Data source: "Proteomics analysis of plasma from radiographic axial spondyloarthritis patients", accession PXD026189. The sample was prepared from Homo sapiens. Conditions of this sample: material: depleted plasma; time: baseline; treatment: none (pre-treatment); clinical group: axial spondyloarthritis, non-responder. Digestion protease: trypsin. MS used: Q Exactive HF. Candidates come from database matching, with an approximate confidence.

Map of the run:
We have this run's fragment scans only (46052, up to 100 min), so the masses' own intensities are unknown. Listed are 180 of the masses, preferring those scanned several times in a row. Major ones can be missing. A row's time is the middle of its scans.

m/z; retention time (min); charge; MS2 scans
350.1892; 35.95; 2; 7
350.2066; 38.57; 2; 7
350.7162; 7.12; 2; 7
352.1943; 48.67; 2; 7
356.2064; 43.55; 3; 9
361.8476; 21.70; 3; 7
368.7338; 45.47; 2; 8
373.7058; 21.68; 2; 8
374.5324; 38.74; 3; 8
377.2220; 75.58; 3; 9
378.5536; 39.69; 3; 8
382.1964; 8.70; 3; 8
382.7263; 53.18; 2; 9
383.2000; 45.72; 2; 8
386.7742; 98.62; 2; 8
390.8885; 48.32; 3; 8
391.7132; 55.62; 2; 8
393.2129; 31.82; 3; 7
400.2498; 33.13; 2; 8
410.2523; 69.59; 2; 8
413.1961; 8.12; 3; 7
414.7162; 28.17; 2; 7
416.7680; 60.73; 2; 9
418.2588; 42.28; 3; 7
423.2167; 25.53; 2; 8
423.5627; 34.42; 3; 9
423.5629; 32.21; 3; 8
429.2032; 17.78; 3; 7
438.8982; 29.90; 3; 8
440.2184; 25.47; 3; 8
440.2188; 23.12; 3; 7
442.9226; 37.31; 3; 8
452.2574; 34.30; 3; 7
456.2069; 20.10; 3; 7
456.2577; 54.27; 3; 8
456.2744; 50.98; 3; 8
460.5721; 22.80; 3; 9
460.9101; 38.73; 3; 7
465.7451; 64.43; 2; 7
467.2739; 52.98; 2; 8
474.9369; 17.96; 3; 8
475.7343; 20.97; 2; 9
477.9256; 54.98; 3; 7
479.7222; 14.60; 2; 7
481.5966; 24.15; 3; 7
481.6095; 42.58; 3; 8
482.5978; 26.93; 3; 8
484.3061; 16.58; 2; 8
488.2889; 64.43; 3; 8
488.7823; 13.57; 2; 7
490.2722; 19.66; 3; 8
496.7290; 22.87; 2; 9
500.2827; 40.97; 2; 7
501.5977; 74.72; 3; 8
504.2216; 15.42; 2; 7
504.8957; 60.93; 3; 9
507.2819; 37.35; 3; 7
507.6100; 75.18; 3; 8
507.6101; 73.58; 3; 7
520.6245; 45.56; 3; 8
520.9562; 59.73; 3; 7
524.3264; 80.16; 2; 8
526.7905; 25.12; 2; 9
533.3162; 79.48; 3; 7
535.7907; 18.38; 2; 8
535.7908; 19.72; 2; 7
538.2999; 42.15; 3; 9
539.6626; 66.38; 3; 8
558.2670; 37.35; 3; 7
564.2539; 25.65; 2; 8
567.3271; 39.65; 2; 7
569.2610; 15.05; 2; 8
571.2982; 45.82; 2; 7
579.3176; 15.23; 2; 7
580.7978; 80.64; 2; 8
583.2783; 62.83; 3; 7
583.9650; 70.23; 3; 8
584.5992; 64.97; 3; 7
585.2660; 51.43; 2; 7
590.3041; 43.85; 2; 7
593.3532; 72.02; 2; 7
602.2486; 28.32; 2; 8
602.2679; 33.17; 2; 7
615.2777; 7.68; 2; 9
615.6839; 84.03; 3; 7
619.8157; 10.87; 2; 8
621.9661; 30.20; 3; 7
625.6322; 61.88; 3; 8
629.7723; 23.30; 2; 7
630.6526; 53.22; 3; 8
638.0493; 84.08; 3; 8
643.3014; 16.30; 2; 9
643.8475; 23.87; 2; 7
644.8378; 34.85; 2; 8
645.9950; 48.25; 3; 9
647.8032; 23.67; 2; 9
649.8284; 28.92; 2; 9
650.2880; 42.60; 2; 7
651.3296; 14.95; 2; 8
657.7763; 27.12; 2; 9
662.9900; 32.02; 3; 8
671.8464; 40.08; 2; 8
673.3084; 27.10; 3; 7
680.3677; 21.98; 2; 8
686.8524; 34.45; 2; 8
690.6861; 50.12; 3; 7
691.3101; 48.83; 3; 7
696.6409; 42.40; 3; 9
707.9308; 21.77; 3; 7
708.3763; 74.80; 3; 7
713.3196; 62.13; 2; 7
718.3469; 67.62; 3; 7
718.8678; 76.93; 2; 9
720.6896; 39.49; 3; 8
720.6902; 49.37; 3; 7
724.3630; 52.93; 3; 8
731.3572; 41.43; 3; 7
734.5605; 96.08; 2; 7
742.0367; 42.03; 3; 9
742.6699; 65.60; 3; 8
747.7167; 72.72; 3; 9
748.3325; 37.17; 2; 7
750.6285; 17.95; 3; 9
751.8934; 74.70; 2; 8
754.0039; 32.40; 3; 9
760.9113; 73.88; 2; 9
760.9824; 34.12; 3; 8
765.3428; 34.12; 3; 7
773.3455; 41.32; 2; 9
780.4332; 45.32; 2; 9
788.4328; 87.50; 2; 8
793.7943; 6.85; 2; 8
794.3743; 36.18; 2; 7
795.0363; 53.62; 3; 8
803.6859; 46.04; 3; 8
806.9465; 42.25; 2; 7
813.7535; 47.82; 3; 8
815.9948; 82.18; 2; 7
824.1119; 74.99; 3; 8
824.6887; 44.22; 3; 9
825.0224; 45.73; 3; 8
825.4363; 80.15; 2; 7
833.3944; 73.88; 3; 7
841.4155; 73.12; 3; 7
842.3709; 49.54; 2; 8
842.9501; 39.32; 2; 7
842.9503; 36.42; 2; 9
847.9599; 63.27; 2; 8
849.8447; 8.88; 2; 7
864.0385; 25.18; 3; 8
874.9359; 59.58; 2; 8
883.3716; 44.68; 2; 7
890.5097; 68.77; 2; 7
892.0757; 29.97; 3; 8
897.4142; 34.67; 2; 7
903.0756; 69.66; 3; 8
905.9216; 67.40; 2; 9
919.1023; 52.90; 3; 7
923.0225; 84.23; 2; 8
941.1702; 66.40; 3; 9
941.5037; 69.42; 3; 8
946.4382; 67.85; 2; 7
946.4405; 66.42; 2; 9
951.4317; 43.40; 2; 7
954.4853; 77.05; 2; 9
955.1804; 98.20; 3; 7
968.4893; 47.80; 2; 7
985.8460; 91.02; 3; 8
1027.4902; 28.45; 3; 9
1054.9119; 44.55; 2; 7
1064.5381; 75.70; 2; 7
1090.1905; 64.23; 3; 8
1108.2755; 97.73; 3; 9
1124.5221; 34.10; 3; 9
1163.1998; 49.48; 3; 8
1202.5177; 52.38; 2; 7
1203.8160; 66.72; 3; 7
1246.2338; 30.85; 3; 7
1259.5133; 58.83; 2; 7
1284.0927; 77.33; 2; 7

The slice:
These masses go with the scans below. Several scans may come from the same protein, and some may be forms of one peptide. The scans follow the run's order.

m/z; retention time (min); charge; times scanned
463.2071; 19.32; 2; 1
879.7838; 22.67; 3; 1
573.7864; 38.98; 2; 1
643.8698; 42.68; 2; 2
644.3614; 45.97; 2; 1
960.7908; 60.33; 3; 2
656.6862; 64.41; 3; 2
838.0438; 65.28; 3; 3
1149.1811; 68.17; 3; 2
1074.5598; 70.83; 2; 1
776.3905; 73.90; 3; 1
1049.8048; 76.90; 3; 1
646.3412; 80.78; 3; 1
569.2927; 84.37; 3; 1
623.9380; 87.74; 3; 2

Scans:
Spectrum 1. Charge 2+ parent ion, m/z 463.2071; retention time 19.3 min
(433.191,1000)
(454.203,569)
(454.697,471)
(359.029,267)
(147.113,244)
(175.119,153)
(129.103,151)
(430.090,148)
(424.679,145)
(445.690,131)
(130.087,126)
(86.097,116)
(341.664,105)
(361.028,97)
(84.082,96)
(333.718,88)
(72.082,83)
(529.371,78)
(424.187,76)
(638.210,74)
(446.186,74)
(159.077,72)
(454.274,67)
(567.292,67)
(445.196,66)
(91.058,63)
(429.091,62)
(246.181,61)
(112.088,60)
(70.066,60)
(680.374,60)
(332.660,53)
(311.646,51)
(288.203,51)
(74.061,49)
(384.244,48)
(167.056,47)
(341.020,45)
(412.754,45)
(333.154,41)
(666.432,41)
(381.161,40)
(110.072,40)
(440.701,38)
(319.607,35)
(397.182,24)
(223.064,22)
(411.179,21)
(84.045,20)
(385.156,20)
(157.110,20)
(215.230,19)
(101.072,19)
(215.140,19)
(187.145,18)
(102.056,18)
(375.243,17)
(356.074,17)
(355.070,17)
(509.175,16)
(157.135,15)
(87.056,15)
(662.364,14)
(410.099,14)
Fragment annotation: y1 +R (175.119) | y2 +I (288.203) | y6^2 (385.156) | b5 (638.210) | b5^2 (319.607) | y1-18 (157.110) | parent-18^2 (454.203) | parent-17^2 (454.697) | imm V (72.082) | imm E-18 (84.045) | imm L/I (86.097) | imm E (102.056) | imm R-17 (112.088)
Candidates: {"RAVEEIR and an iron(III) ion in place of three protons (+52.911 Da), position not fixed by the fragments": "30%"}

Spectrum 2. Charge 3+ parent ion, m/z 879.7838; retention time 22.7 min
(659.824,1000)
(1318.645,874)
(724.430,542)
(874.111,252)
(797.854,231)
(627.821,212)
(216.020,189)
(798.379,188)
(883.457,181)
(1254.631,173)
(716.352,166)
Fragment annotation: -
Candidates: not identified

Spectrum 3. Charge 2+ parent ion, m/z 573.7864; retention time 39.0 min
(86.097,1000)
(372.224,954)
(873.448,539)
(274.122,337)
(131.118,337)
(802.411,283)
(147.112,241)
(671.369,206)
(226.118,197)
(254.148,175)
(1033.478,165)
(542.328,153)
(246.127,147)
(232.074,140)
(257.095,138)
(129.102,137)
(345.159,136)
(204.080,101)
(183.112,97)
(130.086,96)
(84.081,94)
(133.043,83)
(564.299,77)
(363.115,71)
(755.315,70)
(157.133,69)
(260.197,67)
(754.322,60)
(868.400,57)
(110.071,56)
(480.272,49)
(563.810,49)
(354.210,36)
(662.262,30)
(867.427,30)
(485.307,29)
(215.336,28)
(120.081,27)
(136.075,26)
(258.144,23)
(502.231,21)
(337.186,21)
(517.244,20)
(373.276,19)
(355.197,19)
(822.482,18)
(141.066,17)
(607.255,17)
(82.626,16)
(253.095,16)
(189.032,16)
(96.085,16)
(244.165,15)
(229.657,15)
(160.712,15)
Fragment annotation: y1 +K (147.112) | y3 +PQ (372.224) | y4 +L (485.307) | y5 +G (542.328) | y6 +E (671.369) | y7 +M (802.411) | y8 +A (873.448) | y9 +C(cam) (1033.478) | y9^2 (517.244) | b2 +IC(cam) (274.122) | b3 +A (345.159) | b6 +MEG (662.262) | y1-18 (129.102) | y1-17 (130.086) | y2-17 (258.144) | y3-18 (354.210) | y3-17 (355.197) | a2 (246.127) | internal C(cam)A-28 (204.080) | internal PQ (226.118) | internal C(cam)A (232.074) | internal C(cam)AM (363.115) | imm K-17 (84.081) | imm L/I (86.097) | imm C(cam) (133.043)
Candidates: {"IC(cam)AMEGLPQK": "99%"}

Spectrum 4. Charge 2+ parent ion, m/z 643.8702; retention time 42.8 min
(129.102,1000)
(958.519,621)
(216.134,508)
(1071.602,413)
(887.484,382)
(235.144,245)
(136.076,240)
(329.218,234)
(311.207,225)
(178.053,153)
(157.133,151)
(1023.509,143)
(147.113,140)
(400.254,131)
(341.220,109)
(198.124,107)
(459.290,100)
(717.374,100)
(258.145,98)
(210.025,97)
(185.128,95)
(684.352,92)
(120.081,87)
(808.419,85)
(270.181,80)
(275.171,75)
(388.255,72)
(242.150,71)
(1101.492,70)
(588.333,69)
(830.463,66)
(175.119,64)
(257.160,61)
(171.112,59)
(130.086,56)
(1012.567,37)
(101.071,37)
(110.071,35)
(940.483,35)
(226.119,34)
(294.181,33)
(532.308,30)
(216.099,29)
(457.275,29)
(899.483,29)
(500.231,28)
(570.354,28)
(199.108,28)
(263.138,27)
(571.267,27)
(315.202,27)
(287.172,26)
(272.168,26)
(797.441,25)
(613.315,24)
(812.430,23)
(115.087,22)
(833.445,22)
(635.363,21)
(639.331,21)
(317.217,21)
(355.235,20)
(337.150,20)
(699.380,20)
Fragment annotation: y1 +K (147.113) | y2 +Q (275.171) | y3 +L (388.255) | y4 +A (459.290) | y5 +E (588.333) | y6 +E (717.374) | y7 +L (830.463) | y8 +G (887.484) | y9 +A (958.519) | y10 +L (1071.602) | b2 +SK (216.134) | b3 +L (329.218) | b4 +A (400.254) | b5 +G (457.275) | b6 +L (570.354) | b9 +EEA (899.483) | b10 +L (1012.567) | y1-18 (129.102) | y1-17 (130.086) | y2-18 (257.160) | y2-17 (258.145) | b2-18 (198.124) | b2-17 (199.108) | b3-18 (311.207) | internal LA-28 (157.133) | internal GL (171.112) | internal LA (185.128) | internal LQ (242.150) | internal LAGL (355.235) | imm Q (101.071)
Candidates: {"SKLAGLEEALQK": "99%"}

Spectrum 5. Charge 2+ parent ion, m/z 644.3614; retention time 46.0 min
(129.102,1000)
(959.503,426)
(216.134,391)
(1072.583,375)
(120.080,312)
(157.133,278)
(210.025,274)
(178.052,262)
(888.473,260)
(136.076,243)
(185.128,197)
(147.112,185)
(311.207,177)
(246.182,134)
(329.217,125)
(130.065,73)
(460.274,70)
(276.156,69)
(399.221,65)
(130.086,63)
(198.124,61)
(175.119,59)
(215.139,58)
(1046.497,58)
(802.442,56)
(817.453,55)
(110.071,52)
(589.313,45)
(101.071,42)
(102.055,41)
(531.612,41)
Relative to scan 4, the neutral mass is about 0.98 Da heavier. Shared peaks include that scan's b2, b3 and y1. Shifted by that mass: that scan's y2 to 276.156, y4 to 460.274, y5 to 589.313, y8 to 888.473, y9 to 959.503.
Fragment annotation: y1 +K (147.112) | y2 +Q(deam) (276.156) | y4 +AL (460.274) | y5 +E (589.313) | y8 +GLE (888.473) | y9 +A (959.503) | y10 +L (1072.583) | b2 +SK (216.134) | b3 +L (329.217) | y1-18 (129.102) | y1-17 (130.086) | b2-18 (198.124) | b3-18 (311.207) | internal LA-28 (157.133) | internal LA (185.128) | imm E (102.055)
Candidates: {"SKLAGLEEALQ(deam)K": "99%"}

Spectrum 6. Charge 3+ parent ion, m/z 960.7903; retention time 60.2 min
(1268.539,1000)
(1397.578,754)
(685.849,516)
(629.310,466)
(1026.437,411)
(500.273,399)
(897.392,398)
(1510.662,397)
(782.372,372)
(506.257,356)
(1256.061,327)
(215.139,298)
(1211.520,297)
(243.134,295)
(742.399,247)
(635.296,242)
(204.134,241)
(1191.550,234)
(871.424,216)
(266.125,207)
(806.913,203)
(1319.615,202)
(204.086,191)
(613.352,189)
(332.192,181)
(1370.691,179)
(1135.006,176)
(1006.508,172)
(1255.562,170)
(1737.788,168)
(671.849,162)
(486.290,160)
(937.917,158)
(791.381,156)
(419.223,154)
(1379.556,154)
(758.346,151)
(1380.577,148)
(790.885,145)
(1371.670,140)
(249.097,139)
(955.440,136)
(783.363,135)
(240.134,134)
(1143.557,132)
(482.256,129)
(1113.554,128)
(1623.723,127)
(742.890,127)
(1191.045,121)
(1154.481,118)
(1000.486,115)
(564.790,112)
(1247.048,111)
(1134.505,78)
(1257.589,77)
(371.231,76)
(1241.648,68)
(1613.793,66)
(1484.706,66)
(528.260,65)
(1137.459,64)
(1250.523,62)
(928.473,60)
Fragment annotation: y2 +GK (204.134) | y4 +GA (332.192) | y5 +S (419.223) | y6 +S (506.257) | y7 +E (635.296) | y8 +F (782.372) | y9 +D (897.392) | y10 +E (1026.437) | y11 +Q (1154.481) | y12 +G (1211.520) | y13 +G (1268.539) | y14 +E (1397.578) | y15 +L (1510.662) | y16 +L (1623.723) | y17 +N (1737.788) | y18^2 +H (937.917) | y21^2 +ETY (1134.505) | y22^2 +I (1191.045) | y23^2 +E (1255.562) | y24^2 +K (1319.615) | b2 +LE (243.134) | b3 +K (371.231) | b4 +E (500.273) | b5 +I (613.352) | b6 +E (742.399) | b8 +TY (1006.508) | b9 +H (1143.557) | b10 +N (1257.589) | b10^2 (629.310) | b11 +L (1370.691) | b11^2 (685.849) | b13^2 +LE (806.913) | y11-17 (1137.459) | y13-18 (1250.523) | y14-18 (1379.556) | y23-17^2 (1247.048) | b4-18 (482.256) | a2 (215.139) | y21^2+i (1135.006) | y22^2+i (1191.550) | y23^2+i (1256.061)
Candidates: {"LEKEIETYHNLLEGGQEDFESSGAGK": "99%"}

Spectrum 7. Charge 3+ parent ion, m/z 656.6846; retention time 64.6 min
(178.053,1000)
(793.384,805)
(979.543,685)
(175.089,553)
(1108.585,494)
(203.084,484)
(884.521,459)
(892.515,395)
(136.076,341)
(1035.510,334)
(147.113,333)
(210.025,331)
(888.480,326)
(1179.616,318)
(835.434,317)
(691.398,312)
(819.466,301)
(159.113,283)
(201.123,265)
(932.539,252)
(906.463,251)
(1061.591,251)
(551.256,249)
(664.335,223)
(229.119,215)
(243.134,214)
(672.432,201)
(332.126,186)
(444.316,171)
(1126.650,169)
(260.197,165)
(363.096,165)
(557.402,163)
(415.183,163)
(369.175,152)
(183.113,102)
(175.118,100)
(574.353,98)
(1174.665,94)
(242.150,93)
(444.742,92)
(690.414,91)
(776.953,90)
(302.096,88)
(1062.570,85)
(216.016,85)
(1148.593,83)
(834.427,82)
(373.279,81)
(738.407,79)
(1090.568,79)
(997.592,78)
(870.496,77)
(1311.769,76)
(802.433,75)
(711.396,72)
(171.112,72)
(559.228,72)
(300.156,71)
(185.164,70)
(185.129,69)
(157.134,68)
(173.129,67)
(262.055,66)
Fragment annotation: y1 +K (147.113) | y6 (691.398) | y8 +LQ (932.539) | y9 +E (1061.591) | y10 +I (1174.665) | b5 (551.256) | b6 +L (664.335) | b7 +E (793.384) | b8 +I (906.463) | b9 +E (1035.510) | b10 +L (1148.593) | y7-17 (802.433)
Candidates: {"HGVQELEIELQSQ(deam)LSKK isolated at M+1": "85%", "HGVQELEIELQ(deam)SQLSKK isolated at M+1": "5%"}

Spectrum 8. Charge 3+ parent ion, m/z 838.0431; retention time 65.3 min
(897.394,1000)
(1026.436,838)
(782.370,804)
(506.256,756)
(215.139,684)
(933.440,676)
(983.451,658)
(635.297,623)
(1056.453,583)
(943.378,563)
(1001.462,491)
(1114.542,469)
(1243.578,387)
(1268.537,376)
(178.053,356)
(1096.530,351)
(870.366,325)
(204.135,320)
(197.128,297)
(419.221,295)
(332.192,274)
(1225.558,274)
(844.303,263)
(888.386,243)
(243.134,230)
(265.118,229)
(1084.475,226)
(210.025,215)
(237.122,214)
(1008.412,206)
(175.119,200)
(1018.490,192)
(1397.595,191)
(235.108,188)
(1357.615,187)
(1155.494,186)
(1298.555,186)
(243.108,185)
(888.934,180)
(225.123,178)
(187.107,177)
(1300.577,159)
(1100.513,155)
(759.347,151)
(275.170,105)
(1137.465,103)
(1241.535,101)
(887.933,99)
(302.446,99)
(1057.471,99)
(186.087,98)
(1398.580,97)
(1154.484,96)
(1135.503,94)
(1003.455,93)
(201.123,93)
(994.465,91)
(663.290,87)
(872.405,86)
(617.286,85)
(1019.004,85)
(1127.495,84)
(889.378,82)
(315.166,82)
Fragment annotation: y2 +GK (204.135) | y3 +A (275.170) | y4 +G (332.192) | y5 +S (419.221) | y6 +S (506.256) | y7 +E (635.297) | y8 +F (782.370) | y9 +D (897.394) | y10 +E (1026.436) | y11 +Q (1154.484) | y13 +GG (1268.537) | y14 +E (1397.595) | b2 +EI (243.134) | b7 (888.386) | b8 +L (1001.462) | b9 +L (1114.542) | b10 +E (1243.578) | b12 +GG (1357.615) | b17^2 (1003.455) | y2-17 (187.107) | y4-17 (315.166) | y7-18 (617.286) | y10-18 (1008.412) | y11-17 (1137.465) | b2-18 (225.123) | b7-18 (870.366) | b8-18 (983.451) | b9-18 (1096.530) | b10-18 (1225.558) | a2 (215.139) | internal GQ (186.087) | internal TY-28 (237.122) | internal GGQ (243.108) | internal TY (265.118) | y11+i (1155.494)
Candidates: {"EIETYHN(deam)LLEGGQEDFESSGAGK isolated at M+1": "90%"}

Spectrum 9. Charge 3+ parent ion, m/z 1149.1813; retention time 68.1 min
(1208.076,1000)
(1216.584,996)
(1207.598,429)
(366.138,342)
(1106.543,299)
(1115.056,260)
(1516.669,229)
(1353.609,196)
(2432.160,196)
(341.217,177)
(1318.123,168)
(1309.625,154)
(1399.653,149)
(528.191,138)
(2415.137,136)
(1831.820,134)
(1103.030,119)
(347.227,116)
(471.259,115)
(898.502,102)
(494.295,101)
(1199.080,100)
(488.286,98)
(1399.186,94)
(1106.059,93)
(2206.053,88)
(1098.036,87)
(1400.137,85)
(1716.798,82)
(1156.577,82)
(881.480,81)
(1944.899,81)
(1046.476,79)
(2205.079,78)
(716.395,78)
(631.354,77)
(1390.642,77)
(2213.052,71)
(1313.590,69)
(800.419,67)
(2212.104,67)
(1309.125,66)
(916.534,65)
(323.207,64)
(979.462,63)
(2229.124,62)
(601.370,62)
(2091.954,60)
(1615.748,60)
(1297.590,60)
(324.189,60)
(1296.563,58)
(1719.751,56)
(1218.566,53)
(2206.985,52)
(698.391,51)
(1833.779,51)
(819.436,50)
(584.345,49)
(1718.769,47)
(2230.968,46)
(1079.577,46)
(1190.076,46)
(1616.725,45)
Fragment annotation: y13 (1615.748) | y22^2 (1313.590)
Candidates: {"M(ox)FSFSGFDSTNQHTVQTENRFHGSSKHC(cam)R": "30%", "NLPHW(ox)IQQHTAMNDAGNFLIETC(cam)DEMVSR isolated at M+2": "5%"}

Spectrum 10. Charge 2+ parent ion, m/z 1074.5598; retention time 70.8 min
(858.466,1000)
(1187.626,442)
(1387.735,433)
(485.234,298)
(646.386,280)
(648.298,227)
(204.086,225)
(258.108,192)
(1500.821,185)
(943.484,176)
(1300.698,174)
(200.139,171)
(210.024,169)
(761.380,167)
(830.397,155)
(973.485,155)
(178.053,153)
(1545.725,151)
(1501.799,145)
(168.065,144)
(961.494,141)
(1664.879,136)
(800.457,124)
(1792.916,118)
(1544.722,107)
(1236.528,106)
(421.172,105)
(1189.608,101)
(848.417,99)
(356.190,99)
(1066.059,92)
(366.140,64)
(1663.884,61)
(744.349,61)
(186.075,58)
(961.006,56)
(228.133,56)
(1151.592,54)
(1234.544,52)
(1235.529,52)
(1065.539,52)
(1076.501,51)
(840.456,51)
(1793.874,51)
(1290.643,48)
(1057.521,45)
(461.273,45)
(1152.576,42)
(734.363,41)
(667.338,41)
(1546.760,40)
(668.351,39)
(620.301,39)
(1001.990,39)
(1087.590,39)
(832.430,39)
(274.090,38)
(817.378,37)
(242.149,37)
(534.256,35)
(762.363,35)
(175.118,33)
Fragment annotation: y4 (461.273) | y6 +GK (646.386) | y8 +PD (858.466) | y9 +D (973.485) | y11 +LT (1187.626) | y12 +I (1300.698) | y14 +LS (1500.821) | y15 +Y (1663.884) | y16 +E (1792.916) | y17^2 +Q (961.006) | b2 +NI (228.133) | b3 +Q (356.190) | b4 +E (485.234) | b5 +Y (648.298) | b6 +L (761.380) | b7 +S (848.417) | b8 +I (961.494) | b11 +LTD (1290.643) | y8-18 (840.456) | y10-17 (1057.521) | b6-17 (744.349) | b7-18 (830.397) | b8-18 (943.484) | a2 (200.139) | a5 (620.301) | parent-18^2 (1065.539) | parent-17^2 (1066.059) | internal IQ (242.149) | internal QE (258.108) | internal QEY (421.172) | internal IQEY (534.256)
Candidates: {"NIQEYLSILTDPDGKGKEK": "99%"}

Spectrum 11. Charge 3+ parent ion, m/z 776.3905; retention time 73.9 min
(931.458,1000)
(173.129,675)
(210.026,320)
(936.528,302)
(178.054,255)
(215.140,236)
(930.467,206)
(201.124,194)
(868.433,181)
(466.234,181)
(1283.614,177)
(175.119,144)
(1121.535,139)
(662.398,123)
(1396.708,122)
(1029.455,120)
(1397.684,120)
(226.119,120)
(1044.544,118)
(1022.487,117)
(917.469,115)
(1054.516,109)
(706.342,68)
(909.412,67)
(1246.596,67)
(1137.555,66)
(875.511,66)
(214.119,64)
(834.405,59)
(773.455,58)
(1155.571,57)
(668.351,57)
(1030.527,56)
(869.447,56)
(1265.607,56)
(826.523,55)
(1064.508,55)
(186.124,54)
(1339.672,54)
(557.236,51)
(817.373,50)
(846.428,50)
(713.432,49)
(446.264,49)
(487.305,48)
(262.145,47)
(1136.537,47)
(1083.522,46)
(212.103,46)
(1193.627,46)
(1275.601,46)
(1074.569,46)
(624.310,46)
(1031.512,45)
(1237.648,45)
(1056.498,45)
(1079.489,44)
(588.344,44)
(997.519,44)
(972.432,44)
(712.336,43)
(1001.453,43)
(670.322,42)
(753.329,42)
Fragment annotation: y2 +DK (262.145) | y4 +AI (446.264) | y8 (930.467) | b2 +SI (201.124) | b6 (712.336) | b8 +GV (868.433) | b9 +W (1054.516) | b10 +T (1155.571) | b11 +Q (1283.614) | b12 +L (1396.708) | b10-18 (1137.555) | b11-18 (1265.607) | a2 (173.129)
Candidates: {"SITC(cam)IHGVWTQLPQC(cam)VAIDK isolated at M+1": "80%"}

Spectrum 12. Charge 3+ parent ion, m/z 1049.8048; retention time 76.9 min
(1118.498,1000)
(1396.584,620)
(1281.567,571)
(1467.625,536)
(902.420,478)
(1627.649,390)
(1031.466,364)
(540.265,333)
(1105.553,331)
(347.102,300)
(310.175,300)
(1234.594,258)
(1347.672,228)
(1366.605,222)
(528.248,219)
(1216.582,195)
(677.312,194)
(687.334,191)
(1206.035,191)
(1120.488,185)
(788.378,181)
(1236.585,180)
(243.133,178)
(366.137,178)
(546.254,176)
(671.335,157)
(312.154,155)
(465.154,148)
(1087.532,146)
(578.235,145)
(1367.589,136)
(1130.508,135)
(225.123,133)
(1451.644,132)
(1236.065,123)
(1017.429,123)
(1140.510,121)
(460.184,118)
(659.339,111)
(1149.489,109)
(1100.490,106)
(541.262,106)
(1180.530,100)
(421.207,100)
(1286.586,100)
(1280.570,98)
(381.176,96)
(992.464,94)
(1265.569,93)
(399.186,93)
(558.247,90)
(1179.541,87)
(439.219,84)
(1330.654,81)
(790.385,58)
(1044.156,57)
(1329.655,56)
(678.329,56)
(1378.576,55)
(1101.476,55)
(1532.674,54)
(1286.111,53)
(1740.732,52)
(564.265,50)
Fragment annotation: -
Candidates: no confident match

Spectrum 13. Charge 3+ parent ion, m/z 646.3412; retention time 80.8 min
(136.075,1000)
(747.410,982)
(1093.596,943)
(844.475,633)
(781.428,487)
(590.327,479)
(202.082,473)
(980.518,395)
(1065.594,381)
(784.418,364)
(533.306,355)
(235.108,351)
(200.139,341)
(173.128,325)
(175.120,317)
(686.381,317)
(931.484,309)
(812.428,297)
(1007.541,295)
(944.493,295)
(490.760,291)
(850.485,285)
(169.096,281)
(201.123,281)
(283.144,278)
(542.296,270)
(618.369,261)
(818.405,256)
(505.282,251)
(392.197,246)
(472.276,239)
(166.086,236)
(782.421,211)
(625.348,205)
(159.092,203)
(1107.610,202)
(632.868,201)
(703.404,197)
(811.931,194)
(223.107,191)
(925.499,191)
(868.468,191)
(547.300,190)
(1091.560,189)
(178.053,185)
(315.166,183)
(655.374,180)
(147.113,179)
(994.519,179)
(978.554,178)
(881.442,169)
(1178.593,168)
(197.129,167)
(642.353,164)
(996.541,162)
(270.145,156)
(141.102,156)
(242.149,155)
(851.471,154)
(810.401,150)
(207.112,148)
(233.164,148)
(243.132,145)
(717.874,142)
Fragment annotation: -
Candidates: no peptide assigned

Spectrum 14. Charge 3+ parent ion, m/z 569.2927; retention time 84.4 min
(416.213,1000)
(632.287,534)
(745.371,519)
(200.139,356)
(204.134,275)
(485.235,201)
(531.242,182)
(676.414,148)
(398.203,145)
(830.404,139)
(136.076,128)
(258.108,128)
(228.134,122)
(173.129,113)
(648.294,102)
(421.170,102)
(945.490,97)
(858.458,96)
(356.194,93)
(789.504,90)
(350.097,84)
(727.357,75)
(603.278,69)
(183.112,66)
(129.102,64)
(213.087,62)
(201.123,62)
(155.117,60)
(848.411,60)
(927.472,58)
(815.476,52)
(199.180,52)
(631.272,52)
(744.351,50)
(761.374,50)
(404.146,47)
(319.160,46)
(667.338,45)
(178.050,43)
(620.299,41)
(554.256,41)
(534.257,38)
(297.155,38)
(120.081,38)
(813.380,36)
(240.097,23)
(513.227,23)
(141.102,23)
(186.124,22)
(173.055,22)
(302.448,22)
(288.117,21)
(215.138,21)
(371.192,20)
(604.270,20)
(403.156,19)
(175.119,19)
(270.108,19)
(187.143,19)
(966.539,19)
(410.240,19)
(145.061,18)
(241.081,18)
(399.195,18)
Against scan 10, the neutral mass is about 442.25 Da lighter. The peaks in common include scan 10's b2, b3, b4, b5, b6 and b7. Shifted by that mass: scan 10's y6 to 204.134 (y2 here), y8 to 416.213 (y4 here), y9 to 531.242 (y5 here), y11 to 745.371 (y7 here), y12 to 858.458 (y8 here).
Fragment annotation: y2 +GK (204.134) | y3 +D (319.160) | y4 +P (416.213) | y5 +D (531.242) | y6 +T (632.287) | y7 +L (745.371) | y8 +I (858.458) | y9 +S (945.490) | b2 +NI (228.134) | b3 +Q (356.194) | b4 +E (485.235) | b5 +Y (648.294) | b6 +L (761.374) | b7 +S (848.411) | y1-18 (129.102) | y2-18 (186.124) | y4-18 (398.203) | y5-18 (513.227) | y7-18 (727.357) | y9-18 (927.472) | y12-17^2 (667.338) | b5-17 (631.272) | b6-17 (744.351) | b7-18 (830.404) | a2 (200.139) | a5 (620.299) | internal DG-28 (145.061) | internal DG (173.055) | internal LS-28 (173.129) | internal LS-18 (183.112) | internal LT-28 (187.143) | internal LS (201.123) | internal DP (213.087) | internal LT (215.138) | internal QE-18 (240.097) | internal QE (258.108) | internal PDG (270.108) | internal IQE (371.192) | internal QEY (421.170) | internal IQEY (534.257) | imm Y (136.076)
Candidates: {"NIQEYLSILTDPDGK": "99%"}

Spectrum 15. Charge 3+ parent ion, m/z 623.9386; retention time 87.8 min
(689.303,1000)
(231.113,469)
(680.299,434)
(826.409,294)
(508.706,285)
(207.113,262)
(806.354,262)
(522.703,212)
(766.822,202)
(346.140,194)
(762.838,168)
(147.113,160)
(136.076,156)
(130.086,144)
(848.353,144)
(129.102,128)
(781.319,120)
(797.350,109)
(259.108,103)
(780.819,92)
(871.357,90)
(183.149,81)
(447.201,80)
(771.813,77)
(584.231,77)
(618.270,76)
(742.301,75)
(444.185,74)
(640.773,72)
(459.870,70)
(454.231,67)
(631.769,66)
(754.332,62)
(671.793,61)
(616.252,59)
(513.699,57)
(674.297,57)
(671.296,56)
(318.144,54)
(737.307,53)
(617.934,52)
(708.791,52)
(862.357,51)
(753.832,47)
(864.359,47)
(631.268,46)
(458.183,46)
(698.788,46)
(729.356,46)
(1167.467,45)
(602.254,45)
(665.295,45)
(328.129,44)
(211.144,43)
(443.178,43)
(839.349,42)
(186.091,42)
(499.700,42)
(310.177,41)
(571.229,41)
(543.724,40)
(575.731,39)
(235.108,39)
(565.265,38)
Fragment annotation: y7 (806.354) | y8^2 +S (447.201) | y13^2 (698.788) | b8 (848.353) | parent-18^3 (617.934) | parent-18^3+i (618.270)
Candidates: {"KDTESTDAESGDSKDER": "45%"}

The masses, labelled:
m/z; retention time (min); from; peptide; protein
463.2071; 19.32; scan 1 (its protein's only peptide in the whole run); RAVEEIR with an iron(III) ion in place of three protons (+52.911 Da); the site is not settled (only a guess); SYNE1, if the peptide is right (rests on one peptide)
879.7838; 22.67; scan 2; unknown; -
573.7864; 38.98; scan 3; IC(cam)AMEGLPQK; AFM
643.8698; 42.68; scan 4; SKLAGLEEALQK; -
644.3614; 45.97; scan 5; SKLAGLEEALQ(deam)K; -
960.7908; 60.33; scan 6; LEKEIETYHNLLEGGQEDFESSGAGK; KRT9 (or a close relative), a contaminant
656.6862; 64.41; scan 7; HGVQELEIELQSQ(deam)LSKK isolated at M+1; KRT9 (or a close relative), a contaminant
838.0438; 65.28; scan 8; EIETYHN(deam)LLEGGQEDFESSGAGK isolated at M+1; KRT9 (or a close relative), a contaminant
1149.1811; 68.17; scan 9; M(ox)FSFSGFDSTNQHTVQTENRFHGSSKHC(cam)R (only a guess); -
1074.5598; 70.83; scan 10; NIQEYLSILTDPDGKGKEK; APOB
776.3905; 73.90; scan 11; SITC(cam)IHGVWTQLPQC(cam)VAIDK isolated at M+1 (uncertain); CFH, if the peptide is right
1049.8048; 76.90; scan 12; unknown; -
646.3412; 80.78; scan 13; unknown; -
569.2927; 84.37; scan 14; NIQEYLSILTDPDGK; APOB
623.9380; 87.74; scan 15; KDTESTDAESGDSKDER (only a guess); -

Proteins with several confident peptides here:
- Scans 6, 7 and 8: 3 peptides of Keratin, type I cytoskeletal 9 (KRT9, P35527), a common contaminant. These scans cover residues 375-391 and 447-472 of its 623 residues.
- Scans 10 and 14: 2 peptides of Apolipoprotein B-100 (APOB, P04114). These scans cover residues 4447-4465 of its 4563 residues.